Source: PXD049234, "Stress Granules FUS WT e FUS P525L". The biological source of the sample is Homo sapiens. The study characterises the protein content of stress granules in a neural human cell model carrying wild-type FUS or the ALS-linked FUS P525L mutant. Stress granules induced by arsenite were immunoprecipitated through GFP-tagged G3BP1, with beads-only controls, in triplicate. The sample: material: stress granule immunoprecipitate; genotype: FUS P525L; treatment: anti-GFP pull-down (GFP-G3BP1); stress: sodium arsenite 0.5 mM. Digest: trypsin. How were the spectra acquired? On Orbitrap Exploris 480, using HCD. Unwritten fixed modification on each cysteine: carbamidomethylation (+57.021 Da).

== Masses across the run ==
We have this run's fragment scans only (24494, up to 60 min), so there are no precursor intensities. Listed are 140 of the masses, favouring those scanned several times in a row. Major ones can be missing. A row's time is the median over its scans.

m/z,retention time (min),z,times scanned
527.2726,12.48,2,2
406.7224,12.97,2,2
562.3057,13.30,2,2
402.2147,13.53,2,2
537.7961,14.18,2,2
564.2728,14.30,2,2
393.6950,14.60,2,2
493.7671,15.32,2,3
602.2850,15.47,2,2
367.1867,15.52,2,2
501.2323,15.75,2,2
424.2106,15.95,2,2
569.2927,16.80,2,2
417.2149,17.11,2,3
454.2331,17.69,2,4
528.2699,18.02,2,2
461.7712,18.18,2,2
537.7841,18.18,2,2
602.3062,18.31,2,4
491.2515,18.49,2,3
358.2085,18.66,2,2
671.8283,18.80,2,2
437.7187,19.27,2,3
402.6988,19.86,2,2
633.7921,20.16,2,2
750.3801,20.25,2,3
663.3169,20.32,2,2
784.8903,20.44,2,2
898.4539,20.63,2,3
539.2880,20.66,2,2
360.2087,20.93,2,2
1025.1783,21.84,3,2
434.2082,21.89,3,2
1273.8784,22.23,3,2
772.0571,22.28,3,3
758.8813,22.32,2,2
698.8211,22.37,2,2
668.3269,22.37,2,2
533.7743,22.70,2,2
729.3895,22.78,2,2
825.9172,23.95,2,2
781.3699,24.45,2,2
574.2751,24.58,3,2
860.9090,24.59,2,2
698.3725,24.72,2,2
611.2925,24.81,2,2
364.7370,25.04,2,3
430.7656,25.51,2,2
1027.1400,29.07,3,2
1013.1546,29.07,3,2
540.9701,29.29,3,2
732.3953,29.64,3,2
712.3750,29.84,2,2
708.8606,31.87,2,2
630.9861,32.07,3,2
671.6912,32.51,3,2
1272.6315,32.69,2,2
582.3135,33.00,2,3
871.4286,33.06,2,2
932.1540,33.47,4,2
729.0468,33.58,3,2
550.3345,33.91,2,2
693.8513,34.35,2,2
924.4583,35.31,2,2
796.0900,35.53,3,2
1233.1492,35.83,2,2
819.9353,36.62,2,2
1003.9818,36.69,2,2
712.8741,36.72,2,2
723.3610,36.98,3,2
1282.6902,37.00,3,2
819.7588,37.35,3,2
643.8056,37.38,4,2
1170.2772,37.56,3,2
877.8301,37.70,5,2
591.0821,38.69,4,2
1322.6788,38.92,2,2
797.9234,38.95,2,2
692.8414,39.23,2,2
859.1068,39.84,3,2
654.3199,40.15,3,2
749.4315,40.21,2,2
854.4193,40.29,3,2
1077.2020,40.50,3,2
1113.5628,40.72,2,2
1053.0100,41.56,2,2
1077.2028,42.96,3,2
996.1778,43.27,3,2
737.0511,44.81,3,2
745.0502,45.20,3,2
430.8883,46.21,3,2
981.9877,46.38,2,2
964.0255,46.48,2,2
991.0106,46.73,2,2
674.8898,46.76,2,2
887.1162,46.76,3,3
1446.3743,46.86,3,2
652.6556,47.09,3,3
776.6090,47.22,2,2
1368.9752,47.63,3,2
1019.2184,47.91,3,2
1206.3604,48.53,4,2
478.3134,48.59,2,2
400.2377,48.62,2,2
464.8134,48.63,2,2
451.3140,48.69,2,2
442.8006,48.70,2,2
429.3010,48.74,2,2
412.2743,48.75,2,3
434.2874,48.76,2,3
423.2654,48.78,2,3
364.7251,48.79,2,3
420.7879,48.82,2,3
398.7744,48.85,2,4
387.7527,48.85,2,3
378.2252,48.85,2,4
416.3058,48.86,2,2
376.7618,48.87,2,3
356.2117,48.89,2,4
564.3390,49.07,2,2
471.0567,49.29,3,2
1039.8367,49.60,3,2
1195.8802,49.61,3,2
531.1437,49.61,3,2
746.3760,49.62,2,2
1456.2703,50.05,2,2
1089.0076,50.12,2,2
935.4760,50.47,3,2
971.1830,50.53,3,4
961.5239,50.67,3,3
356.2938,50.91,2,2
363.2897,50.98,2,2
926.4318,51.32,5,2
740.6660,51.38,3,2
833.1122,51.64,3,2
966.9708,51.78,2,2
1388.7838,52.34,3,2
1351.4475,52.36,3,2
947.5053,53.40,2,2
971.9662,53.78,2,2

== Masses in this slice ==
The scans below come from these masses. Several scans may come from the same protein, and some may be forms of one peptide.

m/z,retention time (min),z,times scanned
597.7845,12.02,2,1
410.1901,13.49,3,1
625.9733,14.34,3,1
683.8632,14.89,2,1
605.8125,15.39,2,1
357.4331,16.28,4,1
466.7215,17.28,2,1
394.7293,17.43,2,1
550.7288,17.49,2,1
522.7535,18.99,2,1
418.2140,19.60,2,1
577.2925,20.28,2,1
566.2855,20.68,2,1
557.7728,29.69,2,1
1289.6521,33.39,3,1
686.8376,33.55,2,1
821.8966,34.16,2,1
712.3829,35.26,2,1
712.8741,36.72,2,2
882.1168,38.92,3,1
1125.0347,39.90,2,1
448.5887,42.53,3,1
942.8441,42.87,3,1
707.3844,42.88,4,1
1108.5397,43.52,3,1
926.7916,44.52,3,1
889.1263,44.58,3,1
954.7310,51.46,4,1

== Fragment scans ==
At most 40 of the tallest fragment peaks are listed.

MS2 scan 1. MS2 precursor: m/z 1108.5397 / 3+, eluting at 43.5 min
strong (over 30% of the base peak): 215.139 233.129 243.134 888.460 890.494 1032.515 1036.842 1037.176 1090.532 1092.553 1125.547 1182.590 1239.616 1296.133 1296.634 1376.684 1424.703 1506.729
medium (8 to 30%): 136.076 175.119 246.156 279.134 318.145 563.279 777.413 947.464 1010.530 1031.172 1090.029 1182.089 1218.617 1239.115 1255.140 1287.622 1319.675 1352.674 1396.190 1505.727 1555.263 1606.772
Assignment: GASPYGSLNNIADGLSSLTEHFSDLTLTSEAR [secure]
Annotation: 136.076 = imm(Y) | 175.119 = y1 | 215.139 = int LT | 246.156 = y2 | 318.145 = int PYG | 563.279 = y5 | 777.413 = y7 | 890.494 = y8 | 947.464 = y17++ | 1032.515 = y19++ | 1036.842 = y29+++ | 1037.176 = y29+++ 13C | 1090.029 = y20++ | 1090.532 = y20++ 13C | 1092.553 = y10 | 1125.547 = y21++ | 1182.089 = y22++ | 1182.590 = y22++ 13C | 1239.115 = y23++ | 1239.616 = y11 | 1287.622 = y24-NH3++ | 1296.133 = y24++ | 1296.634 = y24++ 13C | 1352.674 = y25++ | 1376.684 = y12 | 1396.190 = y26++ | 1424.703 = y27++ | 1505.727 = y13 | 1606.772 = y14

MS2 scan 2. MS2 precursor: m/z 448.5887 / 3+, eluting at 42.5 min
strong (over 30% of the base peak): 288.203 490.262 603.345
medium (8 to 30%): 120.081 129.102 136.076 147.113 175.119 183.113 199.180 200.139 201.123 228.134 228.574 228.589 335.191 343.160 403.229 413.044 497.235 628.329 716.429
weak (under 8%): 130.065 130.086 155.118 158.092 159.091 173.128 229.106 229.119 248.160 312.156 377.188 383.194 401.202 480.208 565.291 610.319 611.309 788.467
Assignment: NIDLTAIISDLR [secure]
Annotation: 158.092 = y1-NH3 | 173.128 = int IS-CO | 175.119 = y1 | 183.113 = int IS-H2O | 200.139 = a2 | 201.123 = int IS | 228.134 = b2 | 229.119 = int ID | 288.203 = y2 | 343.160 = b3 | 401.202 = int DLTA | 403.229 = y3 | 490.262 = y4 | 603.345 = y5 | 610.319 = b6-H2O | 611.309 = b6-NH3 | 628.329 = b6 | 716.429 = y6

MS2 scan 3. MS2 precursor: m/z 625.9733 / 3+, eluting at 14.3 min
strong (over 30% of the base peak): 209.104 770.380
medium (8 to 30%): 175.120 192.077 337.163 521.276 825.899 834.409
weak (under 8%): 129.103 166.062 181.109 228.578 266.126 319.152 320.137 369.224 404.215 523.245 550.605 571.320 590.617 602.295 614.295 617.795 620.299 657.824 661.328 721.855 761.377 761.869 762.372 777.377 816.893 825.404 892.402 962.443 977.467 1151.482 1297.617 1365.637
Assignment: AHQPQASDANREPVAER [probable]
Annotation: 175.120 = y1 | 181.109 = a2 | 209.104 = b2 | 266.126 = int HQ | 319.152 = b3-H2O | 320.137 = b3-NH3 | 337.163 = b3 | 521.276 = y9++ | 571.320 = y5 | 602.295 = y16+++ | 620.299 = precursor-NH3+++ | 657.824 = y12++ | 721.855 = y13++ | 761.377 = y14-H2O++ | 761.869 = y14-NH3++ | 762.372 = y14-NH3++ 13C | 770.380 = y14++ | 825.404 = y15-H2O++ | 825.899 = y15-NH3++ | 834.409 = y15++ | 1297.617 = y12-NH3

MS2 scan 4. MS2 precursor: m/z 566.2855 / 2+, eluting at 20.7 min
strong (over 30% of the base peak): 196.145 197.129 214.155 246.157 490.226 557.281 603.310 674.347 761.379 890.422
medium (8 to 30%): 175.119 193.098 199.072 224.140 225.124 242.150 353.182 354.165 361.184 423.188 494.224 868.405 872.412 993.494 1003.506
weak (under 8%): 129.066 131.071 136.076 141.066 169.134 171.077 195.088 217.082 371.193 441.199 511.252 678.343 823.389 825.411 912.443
Assignment: QLESAIEDAR [secure]
Annotation: 175.119 = y1 | 199.072 = int ES-H2O | 214.155 = a2 | 217.082 = int ES | 224.140 = b2-H2O | 225.124 = b2-NH3 | 242.150 = b2 | 246.157 = y2 | 353.182 = b3-H2O | 354.165 = b3-NH3 | 361.184 = y3 | 371.193 = b3 | 441.199 = b4-NH3 | 490.226 = y4 | 511.252 = b5-H2O | 557.281 = precursor-H2O++ | 603.310 = y5 | 674.347 = y6 | 761.379 = y7 | 868.405 = b8-H2O | 872.412 = y8-H2O | 890.422 = y8 | 1003.506 = y9

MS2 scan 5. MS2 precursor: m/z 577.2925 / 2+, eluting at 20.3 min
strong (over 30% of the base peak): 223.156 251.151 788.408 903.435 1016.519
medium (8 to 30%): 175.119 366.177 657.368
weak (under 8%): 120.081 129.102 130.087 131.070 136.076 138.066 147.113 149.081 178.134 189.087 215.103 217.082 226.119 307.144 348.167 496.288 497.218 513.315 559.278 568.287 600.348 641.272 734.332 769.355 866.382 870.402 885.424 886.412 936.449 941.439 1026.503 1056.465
Assignment: HLDMGSPQLR [secure]
Annotation: 175.119 = y1 | 223.156 = a2 | 226.119 = int PQ | 251.151 = b2 | 348.167 = b3-H2O | 366.177 = b3 | 496.288 = y4-NH3 | 497.218 = b4 | 513.315 = y4 | 568.287 = precursor-H2O++ | 600.348 = y5 | 641.272 = b6 | 657.368 = y6 | 788.408 = y7 | 866.382 = b8 | 885.424 = y8-H2O | 886.412 = y8-NH3 | 903.435 = y8 | 1016.519 = y9
Further peaks fit a co-eluting peptide: VDATADYICK/2 at m/z 578.27, with 147.113 = y1 | 215.103 = b2 | 307.144 = y2 | 769.355 = y6 | 870.402 = y7 | 941.439 = y8 | 1056.465 = y9

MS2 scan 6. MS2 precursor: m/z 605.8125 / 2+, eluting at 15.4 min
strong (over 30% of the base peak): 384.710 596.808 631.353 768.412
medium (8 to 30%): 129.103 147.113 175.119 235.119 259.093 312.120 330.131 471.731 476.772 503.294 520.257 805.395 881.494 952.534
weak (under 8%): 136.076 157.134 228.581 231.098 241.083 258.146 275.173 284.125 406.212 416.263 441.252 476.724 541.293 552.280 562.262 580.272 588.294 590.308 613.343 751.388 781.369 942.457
Assignment: EEAIHQSQLR [secure]
Annotation: 175.119 = y1 | 231.098 = a2 | 241.083 = b2-H2O | 259.093 = b2 | 312.120 = b3-H2O | 330.131 = b3 | 384.710 = y6++ | 416.263 = y3 | 441.252 = y7++ | 476.772 = y8++ | 503.294 = y4 | 541.293 = y9++ | 552.280 = a5 | 562.262 = b5-H2O | 580.272 = b5 | 596.808 = precursor-H2O++ | 613.343 = y5-H2O | 631.353 = y5 | 751.388 = y6-NH3 | 768.412 = y6 | 881.494 = y7 | 952.534 = y8

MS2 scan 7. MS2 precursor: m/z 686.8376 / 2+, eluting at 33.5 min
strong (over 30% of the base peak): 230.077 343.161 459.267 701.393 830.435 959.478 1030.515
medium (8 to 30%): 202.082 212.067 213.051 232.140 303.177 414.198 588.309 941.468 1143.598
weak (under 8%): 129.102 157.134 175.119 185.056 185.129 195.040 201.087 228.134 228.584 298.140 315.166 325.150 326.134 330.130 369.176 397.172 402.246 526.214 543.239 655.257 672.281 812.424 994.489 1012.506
Assignment: DNLAEELEGVAGR [secure]
Annotation: 157.134 = int LA-CO | 175.119 = y1 | 185.129 = int LA | 201.087 = int AE | 202.082 = a2 | 212.067 = b2-H2O | 213.051 = b2-NH3 | 228.134 = int NL | 230.077 = b2 | 232.140 = y2 | 303.177 = y3 | 315.166 = a3 | 325.150 = b3-H2O | 326.134 = b3-NH3 | 330.130 = int AEE | 343.161 = b3 | 397.172 = b4-NH3 | 402.246 = y4 | 414.198 = b4 | 459.267 = y5 | 526.214 = b5-NH3 | 543.239 = b5 | 588.309 = y6 | 655.257 = b6-NH3 | 672.281 = b6 | 701.393 = y7 | 812.424 = y8-H2O | 830.435 = y8 | 941.468 = y9-H2O | 959.478 = y9 | 1012.506 = y10-H2O | 1030.515 = y10 | 1143.598 = y11

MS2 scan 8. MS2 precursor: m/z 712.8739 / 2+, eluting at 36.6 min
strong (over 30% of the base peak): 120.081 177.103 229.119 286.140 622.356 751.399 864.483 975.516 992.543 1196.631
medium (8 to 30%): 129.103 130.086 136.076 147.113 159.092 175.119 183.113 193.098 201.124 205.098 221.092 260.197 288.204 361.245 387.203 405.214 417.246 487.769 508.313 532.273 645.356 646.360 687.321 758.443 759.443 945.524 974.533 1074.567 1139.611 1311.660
Assignment: LN[Deamidated]GFQLENFTLK [secure]
Annotation: 120.081 = imm(F) | 129.103 = y1-H2O | 130.086 = y1-NH3 | 147.113 = y1 | 177.103 = int GF-CO | 201.124 = a2 | 205.098 = int GF | 229.119 = b2 | 260.197 = y2 | 286.140 = b3 | 361.245 = y3 | 487.769 = y8-H2O++ | 508.313 = y4 | 622.356 = y5 | 751.399 = y6 | 864.483 = y7 | 974.533 = y8-H2O | 975.516 = y8-NH3 | 992.543 = y8 | 1139.611 = y9 | 1196.631 = y10 | 1311.660 = y11

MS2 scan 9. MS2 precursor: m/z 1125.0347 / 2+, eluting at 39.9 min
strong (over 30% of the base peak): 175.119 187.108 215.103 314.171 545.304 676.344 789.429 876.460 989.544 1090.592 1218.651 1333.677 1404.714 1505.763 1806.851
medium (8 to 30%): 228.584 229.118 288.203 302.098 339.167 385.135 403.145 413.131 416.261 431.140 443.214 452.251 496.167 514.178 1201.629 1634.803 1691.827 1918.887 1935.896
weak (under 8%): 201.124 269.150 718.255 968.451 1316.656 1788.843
Assignment: DVVEN[Deamidated]GETADQTLSLMEQLR [secure]
Annotation: 175.119 = y1 | 187.108 = a2 | 201.124 = int LS | 215.103 = b2 | 229.118 = int VE | 288.203 = y2 | 302.098 = int EN[Deamidated]G | 314.171 = b3 | 403.145 = int N[Deamidated]GET | 416.261 = y3 | 431.140 = int EN[Deamidated]GE | 443.214 = b4 | 545.304 = y4 | 676.344 = y5 | 789.429 = y6 | 876.460 = y7 | 968.451 = y17++ | 989.544 = y8 | 1090.592 = y9 | 1201.629 = y10-NH3 | 1218.651 = y10 | 1316.656 = y11-NH3 | 1333.677 = y11 | 1404.714 = y12 | 1505.763 = y13 | 1634.803 = y14 | 1691.827 = y15 | 1788.843 = y16-H2O | 1806.851 = y16 | 1935.896 = y17

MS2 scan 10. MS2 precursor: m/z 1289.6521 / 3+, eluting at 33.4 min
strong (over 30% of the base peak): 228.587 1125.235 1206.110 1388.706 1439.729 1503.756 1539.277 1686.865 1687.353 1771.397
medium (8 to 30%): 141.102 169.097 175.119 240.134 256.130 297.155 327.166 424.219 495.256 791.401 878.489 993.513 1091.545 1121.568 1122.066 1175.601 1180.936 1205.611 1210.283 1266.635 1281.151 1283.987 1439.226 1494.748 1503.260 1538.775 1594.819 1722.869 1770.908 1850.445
Assignment: APASPAPAQAQTPTPAPAPASSQAPLRPEDDILYQWR [probable]
Annotation: 141.102 = a2 | 169.097 = b2 | 175.119 = y1 | 240.134 = b3 | 256.130 = int PAS | 297.155 = int PAQ | 327.166 = b4 | 424.219 = b5 | 495.256 = b6 | 791.401 = b9 | 878.489 = y6 | 993.513 = y7 | 1091.545 = b12 | 1121.568 = y19++ | 1122.066 = y19++ 13C | 1205.611 = y21++ | 1206.110 = y21++ 13C | 1281.151 = y23-NH3++ | 1283.987 = precursor-NH3+++ | 1388.706 = y25++ | 1439.226 = y26++ | 1439.729 = b16-H2O | 1494.748 = y27-NH3++ | 1503.260 = y27++ | 1503.756 = y27++ 13C | 1538.775 = y28++ | 1539.277 = y28++ 13C | 1686.865 = y31++ | 1722.869 = b19 | 1770.908 = y33++ | 1771.397 = y33++ 13C

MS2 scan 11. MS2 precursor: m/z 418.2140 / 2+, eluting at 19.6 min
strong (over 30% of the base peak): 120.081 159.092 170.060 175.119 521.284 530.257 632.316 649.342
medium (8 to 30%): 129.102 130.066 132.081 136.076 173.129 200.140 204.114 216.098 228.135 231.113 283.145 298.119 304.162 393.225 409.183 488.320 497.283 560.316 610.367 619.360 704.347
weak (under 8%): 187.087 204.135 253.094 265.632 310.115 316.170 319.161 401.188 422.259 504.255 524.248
Assignment: unidentified

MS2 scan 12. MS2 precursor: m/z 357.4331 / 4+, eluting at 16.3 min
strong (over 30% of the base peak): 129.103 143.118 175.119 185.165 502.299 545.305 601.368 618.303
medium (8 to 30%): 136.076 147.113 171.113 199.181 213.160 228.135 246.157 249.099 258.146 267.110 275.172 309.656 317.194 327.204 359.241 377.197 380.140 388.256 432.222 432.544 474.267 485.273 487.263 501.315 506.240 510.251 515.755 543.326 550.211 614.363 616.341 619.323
Assignment: IEHQGDKLEMAR [probable]
Annotation: 175.119 = y1 | 246.157 = y2 | 377.197 = y3 | 506.240 = y4 | 515.755 = y9-NH3++ | 619.323 = y5

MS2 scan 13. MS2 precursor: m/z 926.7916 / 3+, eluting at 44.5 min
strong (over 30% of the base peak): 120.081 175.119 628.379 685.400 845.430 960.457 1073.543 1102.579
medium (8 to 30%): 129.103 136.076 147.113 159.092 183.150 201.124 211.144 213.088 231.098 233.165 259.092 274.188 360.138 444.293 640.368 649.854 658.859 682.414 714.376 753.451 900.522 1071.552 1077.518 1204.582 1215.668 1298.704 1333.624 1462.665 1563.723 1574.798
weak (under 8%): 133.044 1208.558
Assignment: LPLSASLAFSDLTEEMLDCGPSGLVR [secure]
Annotation: 120.081 = imm(F) | 133.044 = imm(C(cam)) | 175.119 = y1 | 183.150 = a2 | 201.124 = int LS | 211.144 = b2 | 213.088 = int TE-H2O | 231.098 = int TE | 259.092 = int EE | 274.188 = y2 | 360.138 = int TEE | 444.293 = y4 | 628.379 = y6 | 682.414 = b7 | 685.400 = y7 | 753.451 = b8 | 845.430 = y8 | 900.522 = b9 | 960.457 = y9 | 1073.543 = y10 | 1102.579 = b11 | 1204.582 = y11 | 1215.668 = b12 | 1298.704 = b13-H2O | 1333.624 = y12 | 1462.665 = y13 | 1563.723 = y14 | 1574.798 = b15

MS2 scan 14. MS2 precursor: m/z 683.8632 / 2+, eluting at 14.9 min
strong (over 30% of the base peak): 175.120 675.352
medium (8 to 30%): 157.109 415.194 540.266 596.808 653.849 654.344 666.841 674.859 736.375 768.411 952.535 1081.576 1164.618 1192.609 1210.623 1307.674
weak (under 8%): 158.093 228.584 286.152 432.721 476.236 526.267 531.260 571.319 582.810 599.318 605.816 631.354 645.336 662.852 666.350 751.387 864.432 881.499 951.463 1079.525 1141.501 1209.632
Against scan 6, this peptide measures about 156.10 Da heavier. The peaks in common include scan 6's y1, y5, y6, y7 and y8. Moved by the same mass: that scan's b2 to 415.194 (b3 here), b5 to 736.375 (b6 here).
Assignment: REEAIHQSQLR [secure]
Annotation: 157.109 = y1-H2O | 158.093 = y1-NH3 | 175.120 = y1 | 286.152 = b2 | 415.194 = b3 | 432.721 = b7++ | 476.236 = b8++ | 531.260 = b9-H2O++ | 540.266 = b9++ | 571.319 = a5 | 596.808 = b10++ | 599.318 = b5 | 605.816 = y10++ | 631.354 = y5 | 674.859 = precursor-H2O++ | 675.352 = precursor-NH3++ | 736.375 = b6 | 751.387 = y6-NH3 | 768.411 = y6 | 864.432 = b7 | 881.499 = y7 | 951.463 = b8 | 952.535 = y8 | 1079.525 = b9 | 1081.576 = y9 | 1164.618 = a10 | 1192.609 = b10 | 1210.623 = y10

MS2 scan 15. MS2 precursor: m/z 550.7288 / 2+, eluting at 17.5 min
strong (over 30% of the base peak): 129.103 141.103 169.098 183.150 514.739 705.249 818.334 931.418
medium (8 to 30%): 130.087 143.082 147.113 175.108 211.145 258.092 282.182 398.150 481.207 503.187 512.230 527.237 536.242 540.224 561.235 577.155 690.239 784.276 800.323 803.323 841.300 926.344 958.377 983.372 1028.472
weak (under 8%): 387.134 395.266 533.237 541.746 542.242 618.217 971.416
Assignment: AAMEHPCEGV [favoured]
Annotation: 143.082 = b2 | 175.108 = y2 | 512.230 = a5 | 540.224 = b5 | 561.235 = y5 | 926.344 = b8 | 958.377 = y8 | 983.372 = b9

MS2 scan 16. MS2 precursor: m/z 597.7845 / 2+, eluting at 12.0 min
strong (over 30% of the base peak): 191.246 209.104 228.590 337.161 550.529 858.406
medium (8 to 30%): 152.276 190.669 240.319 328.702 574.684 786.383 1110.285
Assignment: AHQPQASDANR [uncertain]
Annotation: 209.104 = b2 | 337.161 = b3 | 858.406 = y8

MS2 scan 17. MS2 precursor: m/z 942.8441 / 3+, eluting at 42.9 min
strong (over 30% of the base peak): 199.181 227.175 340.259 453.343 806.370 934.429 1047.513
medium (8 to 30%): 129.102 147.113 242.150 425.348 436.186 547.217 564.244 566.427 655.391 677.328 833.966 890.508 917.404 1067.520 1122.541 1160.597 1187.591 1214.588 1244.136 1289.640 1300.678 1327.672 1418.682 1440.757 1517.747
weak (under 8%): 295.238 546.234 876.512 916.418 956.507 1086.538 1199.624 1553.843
Assignment: LLLLLQDKDKEVEELLQEIQCEK [secure]
Annotation: 129.102 = y1-H2O | 147.113 = y1 | 199.181 = a2 | 227.175 = b2 | 242.150 = int LQ | 340.259 = b3 | 425.348 = a4 | 436.186 = y3 | 453.343 = b4 | 546.234 = y4-H2O | 547.217 = y4-NH3 | 564.244 = y4 | 566.427 = b5 | 655.391 = b11++ | 677.328 = y5 | 806.370 = y6 | 833.966 = b14++ | 890.508 = b15++ | 916.418 = y7-H2O | 917.404 = y7-NH3 | 934.429 = y7 | 1047.513 = y8 | 1122.541 = y18-NH3++ | 1160.597 = y9 | 1187.591 = y19++ | 1244.136 = y20++ | 1289.640 = y10 | 1300.678 = y21++ | 1418.682 = y11 | 1517.747 = y12

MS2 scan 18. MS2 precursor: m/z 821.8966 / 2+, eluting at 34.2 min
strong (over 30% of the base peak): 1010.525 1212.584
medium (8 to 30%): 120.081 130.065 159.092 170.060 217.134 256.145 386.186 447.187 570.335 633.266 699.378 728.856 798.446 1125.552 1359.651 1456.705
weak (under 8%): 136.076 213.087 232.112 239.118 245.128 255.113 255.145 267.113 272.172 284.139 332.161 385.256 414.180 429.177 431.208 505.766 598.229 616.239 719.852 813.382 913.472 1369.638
Assignment: WPFSDPDVEGQLPR [secure]
Annotation: 120.081 = imm(F) | 159.092 = imm(W) | 213.087 = int DP | 217.134 = int PF-CO | 245.128 = int PF | 255.145 = y2-NH3 | 256.145 = a2 | 272.172 = y2 | 284.139 = b2 | 332.161 = int PFS | 385.256 = y3 | 431.208 = b3 | 447.187 = int PFSD | 505.766 = y9++ | 570.335 = y5 | 633.266 = b5 | 699.378 = y6 | 719.852 = y13-H2O++ | 728.856 = y13++ | 798.446 = y7 | 813.382 = precursor-NH3++ | 913.472 = y8 | 1010.525 = y9 | 1125.552 = y10 | 1212.584 = y11 | 1359.651 = y12 | 1456.705 = y13

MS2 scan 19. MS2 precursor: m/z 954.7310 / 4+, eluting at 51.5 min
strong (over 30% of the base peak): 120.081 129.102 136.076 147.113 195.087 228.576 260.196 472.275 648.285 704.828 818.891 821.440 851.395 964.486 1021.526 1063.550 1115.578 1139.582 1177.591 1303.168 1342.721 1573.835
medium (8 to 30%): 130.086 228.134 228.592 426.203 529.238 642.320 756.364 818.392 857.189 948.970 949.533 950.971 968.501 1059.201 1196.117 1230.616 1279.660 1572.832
Assignment: DYIHINIGALELSANHNILQIVDVCHDVEKDEK with an M+1 precursor [uncertain]
Annotation: 129.102 = y1-H2O | 130.086 = y1-NH3 | 136.076 = imm(Y) | 147.113 = y1 | 529.238 = b4 | 642.320 = b5 | 756.364 = b6 | 1115.578 = b20++

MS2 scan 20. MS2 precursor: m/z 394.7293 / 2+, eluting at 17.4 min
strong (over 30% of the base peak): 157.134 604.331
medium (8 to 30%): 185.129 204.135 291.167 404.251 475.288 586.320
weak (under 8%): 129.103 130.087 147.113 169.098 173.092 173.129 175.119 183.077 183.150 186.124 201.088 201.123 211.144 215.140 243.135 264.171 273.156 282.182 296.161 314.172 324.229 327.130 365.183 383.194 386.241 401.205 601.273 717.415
Assignment: AIEALSGK [secure]
Annotation: 129.103 = y1-H2O | 130.087 = y1-NH3 | 147.113 = y1 | 157.134 = a2 | 173.092 = int EA-CO | 173.129 = int LS-CO | 183.077 = int EA-H2O | 185.129 = b2 | 186.124 = y2-H2O | 201.088 = int EA | 201.123 = int LS | 204.135 = y2 | 215.140 = int IE-CO | 243.135 = int IE | 273.156 = y3-H2O | 291.167 = y3 | 296.161 = b3-H2O | 314.172 = b3 | 386.241 = y4-H2O | 401.205 = int EALS | 404.251 = y4 | 475.288 = y5 | 586.320 = y6-H2O | 604.331 = y6 | 717.415 = y7

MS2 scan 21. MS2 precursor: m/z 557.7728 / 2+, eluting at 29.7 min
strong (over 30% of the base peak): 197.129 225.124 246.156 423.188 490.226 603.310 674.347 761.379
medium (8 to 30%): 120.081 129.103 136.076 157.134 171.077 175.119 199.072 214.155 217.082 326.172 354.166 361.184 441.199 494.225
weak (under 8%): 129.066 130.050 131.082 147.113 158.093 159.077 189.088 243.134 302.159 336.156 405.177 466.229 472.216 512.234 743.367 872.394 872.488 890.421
Compared with scan 4, this peptide measures about 17.03 Da lighter. Recurring here: scan 4's y1, y2, y3, y4, y5, y6, y7 and y8. Moved by the same mass: that scan's b2 to 225.124, b3 to 354.166.
Assignment: [Gln->pyro-Glu]-QLESAIEDAR [secure]
Annotation: 131.082 = int SA-CO | 158.093 = y1-NH3 | 159.077 = int SA | 175.119 = y1 | 189.088 = int ES-CO | 197.129 = a2 | 199.072 = int ES-H2O | 217.082 = int ES | 225.124 = b2 | 243.134 = int LE | 246.156 = y2 | 302.159 = y5++ | 326.172 = a3 | 336.156 = b3-H2O | 354.166 = b3 | 361.184 = y3 | 423.188 = b4-H2O | 441.199 = b4 | 472.216 = y4-H2O | 490.226 = y4 | 494.225 = b5-H2O | 512.234 = b5 | 603.310 = y5 | 674.347 = y6 | 743.367 = y7-H2O | 761.379 = y7 | 890.421 = y8

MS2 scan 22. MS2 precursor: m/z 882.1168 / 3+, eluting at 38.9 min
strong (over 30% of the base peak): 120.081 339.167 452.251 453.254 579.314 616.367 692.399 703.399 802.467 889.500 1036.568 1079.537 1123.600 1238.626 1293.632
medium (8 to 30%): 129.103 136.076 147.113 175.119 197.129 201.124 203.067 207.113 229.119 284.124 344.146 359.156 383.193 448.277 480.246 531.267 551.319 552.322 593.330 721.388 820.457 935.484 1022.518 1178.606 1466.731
Assignment: VPADPVLQDSGVDLDSFSVSPASTLK [probable]; PVADPVLQDSGVDLDSFSVSPASTLK [outside chance]
Two adjacent residues could be the other way round.
Annotation (top candidate): 120.081 = imm(F) | 129.103 = y1-H2O | 147.113 = y1 | 197.129 = b2 | 201.124 = int DL-CO | 203.067 = int DS | 229.119 = int DL | 284.124 = int PAD | 344.146 = int DLD | 359.156 = int DSGV | 383.193 = b4 | 448.277 = y4 | 452.251 = a5 | 480.246 = b5 | 551.319 = a6 | 579.314 = b6 | 593.330 = int PADPVL | 616.367 = y6 | 692.399 = b7 | 703.399 = y7 | 802.467 = y8 | 820.457 = b8 | 889.500 = y9 | 935.484 = b9 | 1022.518 = b10 | 1036.568 = y10 | 1079.537 = b11 | 1123.600 = y11 | 1178.606 = b12 | 1238.626 = y12 | 1293.632 = b13 | 1466.731 = y14

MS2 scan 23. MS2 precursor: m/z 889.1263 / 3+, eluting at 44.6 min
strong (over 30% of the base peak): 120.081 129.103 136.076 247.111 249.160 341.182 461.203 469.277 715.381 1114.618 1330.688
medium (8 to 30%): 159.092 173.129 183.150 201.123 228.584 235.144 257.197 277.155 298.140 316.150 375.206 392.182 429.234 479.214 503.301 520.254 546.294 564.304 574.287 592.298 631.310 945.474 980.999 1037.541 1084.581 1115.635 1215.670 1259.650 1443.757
Assignment: LYDSILASLDMLAGCTLIPDKKPM [secure]
Annotation: 136.076 = imm(Y) | 173.129 = int SI-CO | 201.123 = int SI | 247.111 = y2 | 249.160 = a2 | 257.197 = int KK | 277.155 = b2 | 298.140 = int DSI-H2O | 316.150 = int DSI | 341.182 = int PDK | 375.206 = y3 | 392.182 = b3 | 429.234 = int DSIL | 461.203 = b4-H2O | 469.277 = int PDKK | 479.214 = b4 | 503.301 = y4 | 564.304 = a5 | 574.287 = b5-H2O | 592.298 = b5 | 715.381 = y6 | 945.474 = y17++ | 980.999 = y18++ | 1037.541 = y19++ | 1259.650 = y11 | 1330.688 = y12

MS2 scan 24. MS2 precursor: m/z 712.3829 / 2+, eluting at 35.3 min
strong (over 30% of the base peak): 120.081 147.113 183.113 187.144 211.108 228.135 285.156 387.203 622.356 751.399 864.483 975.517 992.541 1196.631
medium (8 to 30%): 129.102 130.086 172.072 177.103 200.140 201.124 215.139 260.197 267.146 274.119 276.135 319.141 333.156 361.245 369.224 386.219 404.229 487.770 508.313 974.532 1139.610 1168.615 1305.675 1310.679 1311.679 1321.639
Relative to scan 8, the neutral mass is about 0.98 Da lighter. Shared peaks include that scan's y3, y4, y5, y6, y7, y8, y9 and y10. Moved by the same mass: that scan's b2 to 228.135, b3 to 285.156, y11 to 1310.679.
Assignment: LNGFQLENFTLK [secure]
Annotation: 120.081 = imm(F) | 129.102 = y1-H2O | 130.086 = y1-NH3 | 147.113 = y1 | 172.072 = int NG | 187.144 = int TL-CO | 200.140 = a2 | 211.108 = b2-NH3 | 215.139 = int TL | 228.135 = b2 | 260.197 = y2 | 267.146 = b3-H2O | 276.135 = int FQ | 285.156 = b3 | 319.141 = int NGF | 333.156 = int GFQ | 361.245 = y3 | 487.770 = y8-H2O++ | 508.313 = y4 | 622.356 = y5 | 751.399 = y6 | 864.483 = y7 | 974.532 = y8-H2O | 975.517 = y8-NH3 | 992.541 = y8 | 1139.610 = y9 | 1196.631 = y10 | 1310.679 = y11 | 1311.679 = y11 13C

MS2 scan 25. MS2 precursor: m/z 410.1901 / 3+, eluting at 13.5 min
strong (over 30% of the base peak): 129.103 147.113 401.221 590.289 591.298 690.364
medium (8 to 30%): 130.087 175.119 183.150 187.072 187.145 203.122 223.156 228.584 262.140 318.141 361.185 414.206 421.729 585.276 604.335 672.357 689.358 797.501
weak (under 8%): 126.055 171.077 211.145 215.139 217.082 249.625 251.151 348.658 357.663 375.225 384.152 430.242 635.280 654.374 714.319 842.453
Assignment: QSGELESHADR [probable]
Annotation: 175.119 = y1 | 249.625 = y4++ | 348.658 = y6-H2O++ | 357.663 = y6++ | 361.185 = y3 | 384.152 = b4-H2O | 414.206 = y7++ | 585.276 = y5 | 714.319 = y6

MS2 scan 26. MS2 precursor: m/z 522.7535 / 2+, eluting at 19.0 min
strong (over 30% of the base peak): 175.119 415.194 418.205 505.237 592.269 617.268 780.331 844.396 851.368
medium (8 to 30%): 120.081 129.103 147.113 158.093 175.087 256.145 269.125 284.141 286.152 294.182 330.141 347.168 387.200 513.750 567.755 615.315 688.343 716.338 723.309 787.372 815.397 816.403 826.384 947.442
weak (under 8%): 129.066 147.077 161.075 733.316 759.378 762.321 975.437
Assignment: QTAEYSAFK [probable]
Annotation: 120.081 = imm(F) | 129.103 = y1-H2O | 147.113 = y1 | 294.182 = y2 | 513.750 = precursor-H2O++ | 615.315 = y5 | 733.316 = b7-H2O | 815.397 = y7

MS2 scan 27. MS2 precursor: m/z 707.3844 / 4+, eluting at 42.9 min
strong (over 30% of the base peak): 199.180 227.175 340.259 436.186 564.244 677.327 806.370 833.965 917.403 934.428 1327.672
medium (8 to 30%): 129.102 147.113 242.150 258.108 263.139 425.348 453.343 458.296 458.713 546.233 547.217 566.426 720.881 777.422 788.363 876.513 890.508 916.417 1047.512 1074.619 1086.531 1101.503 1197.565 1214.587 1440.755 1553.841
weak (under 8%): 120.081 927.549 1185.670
Same neutral mass as scan 17, at another charge and at about the same time. Recurring here: that scan's b15++, y1, y3, y4, y5, y6, y7 and y8.
Assignment: LLLLLQDKDKEVEELLQEIQCEK [secure]
Annotation: 129.102 = y1-H2O | 147.113 = y1 | 199.180 = a2 | 227.175 = b2 | 242.150 = int LQ | 258.108 = int QE | 340.259 = b3 | 425.348 = a4 | 436.186 = y3 | 453.343 = b4 | 458.713 = y7-H2O++ | 546.233 = y4-H2O | 547.217 = y4-NH3 | 564.244 = y4 | 566.426 = b5 | 677.327 = y5 | 788.363 = y6-H2O | 806.370 = y6 | 833.965 = b14++ | 890.508 = b15++ | 916.417 = y7-H2O | 917.403 = y7-NH3 | 934.428 = y7 | 1047.512 = y8

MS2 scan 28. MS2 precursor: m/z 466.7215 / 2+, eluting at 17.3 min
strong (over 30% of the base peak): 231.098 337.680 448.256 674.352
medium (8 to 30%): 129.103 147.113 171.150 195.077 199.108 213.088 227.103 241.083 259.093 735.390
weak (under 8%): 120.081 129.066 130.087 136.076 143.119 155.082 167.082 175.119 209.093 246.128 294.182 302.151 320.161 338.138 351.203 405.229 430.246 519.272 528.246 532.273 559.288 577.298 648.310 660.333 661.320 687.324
Assignment: EEPEPGFK [secure]
Annotation: 120.081 = imm(F) | 129.103 = y1-H2O | 130.087 = y1-NH3 | 147.113 = y1 | 155.082 = int PG | 199.108 = int EP-CO | 209.093 = int EP-H2O | 227.103 = int EP | 231.098 = a2 | 241.083 = b2-H2O | 259.093 = b2 | 294.182 = y2 | 302.151 = int PGF | 337.680 = y6++ | 338.138 = b3-H2O | 351.203 = y3 | 430.246 = y4-H2O | 448.256 = y4 | 528.246 = int PEPGF | 559.288 = y5-H2O | 577.298 = y5 | 674.352 = y6

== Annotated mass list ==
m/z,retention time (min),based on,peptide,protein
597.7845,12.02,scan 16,AHQPQASDANR (uncertain),"CEP68, if the peptide is right"
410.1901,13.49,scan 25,QSGELESHADR,CEP68
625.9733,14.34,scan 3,AHQPQASDANREPVAER,CEP68
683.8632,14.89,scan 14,REEAIHQSQLR,ODF2
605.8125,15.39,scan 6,EEAIHQSQLR,ODF2
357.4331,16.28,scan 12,IEHQGDKLEMAR,ODF2
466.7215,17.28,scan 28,EEPEPGFK,QARS1
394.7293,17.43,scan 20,AIEALSGK,IGF2BP3
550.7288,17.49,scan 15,AAMEHPCEGV (uncertain),"CEP68, if the peptide is right"
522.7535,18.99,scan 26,QTAEYSAFK,ODF2
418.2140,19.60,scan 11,unassigned,-
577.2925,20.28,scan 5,HLDMGSPQLR,CEP68
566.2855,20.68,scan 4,QLESAIEDAR,ODF2
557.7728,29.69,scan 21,[Gln->pyro-Glu]-QLESAIEDAR,ODF2
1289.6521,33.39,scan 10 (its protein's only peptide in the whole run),APASPAPAQAQTPTPAPAPASSQAPLRPEDDILYQWR,PROSER3 (rests on one peptide)
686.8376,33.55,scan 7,DNLAEELEGVAGR,NES
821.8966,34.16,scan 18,WPFSDPDVEGQLPR,CEP68
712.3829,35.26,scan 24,LNGFQLENFTLK,IGF2BP3
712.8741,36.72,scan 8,LN[Deamidated]GFQLENFTLK,IGF2BP3
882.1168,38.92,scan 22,VPADPVLQDSGVDLDSFSVSPASTLK,CEP68
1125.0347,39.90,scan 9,DVVEN[Deamidated]GETADQTLSLMEQLR,QARS1
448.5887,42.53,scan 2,NIDLTAIISDLR,ODF2
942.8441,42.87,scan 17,LLLLLQDKDKEVEELLQEIQCEK,ODF2
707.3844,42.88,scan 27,LLLLLQDKDKEVEELLQEIQCEK,ODF2
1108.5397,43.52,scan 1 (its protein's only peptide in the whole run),GASPYGSLNNIADGLSSLTEHFSDLTLTSEAR,ZCCHC24 (rests on one peptide)
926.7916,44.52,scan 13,LPLSASLAFSDLTEEMLDCGPSGLVR,MTCL2
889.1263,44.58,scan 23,LYDSILASLDMLAGCTLIPDKKPM,CEP68
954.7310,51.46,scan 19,DYIHINIGALELSANHNILQIVDVCHDVEKDEK with an M+1 precursor (only a guess),"DDX5, if the peptide is right"

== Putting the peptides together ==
- Scans 2, 4, 6, 12, 14, 17, 21, 26 and 27: 7 peptides of Outer dense fiber protein 2 (ODF2, Q5BJF6). These scans cover residues 307-329, 497-505, 624-635, 638-649, 690-700 and 714-723 of its 829 residues.
- Scans 3, 5, 18, 22, 23 and 25: 6 peptides of Centrosomal protein of 68 kDa (CEP68, Q76N32). These scans cover residues 78-94, 323-348, 430-439, 600-613 and 713-747 of its 757 residues. Scans 15 and 16 may belong here too.
- Scans 8, 20 and 24: 2 peptides of Insulin-like growth factor 2 mRNA-binding protein 3 (IGF2BP3, O00425). These scans cover residues 53-60 and 139-150 of its 579 residues.
- Scans 9 and 28: 2 peptides of Glutamine--tRNA ligase (QARS1, P47897). These scans cover residues 206-225 and 621-628 of its 775 residues.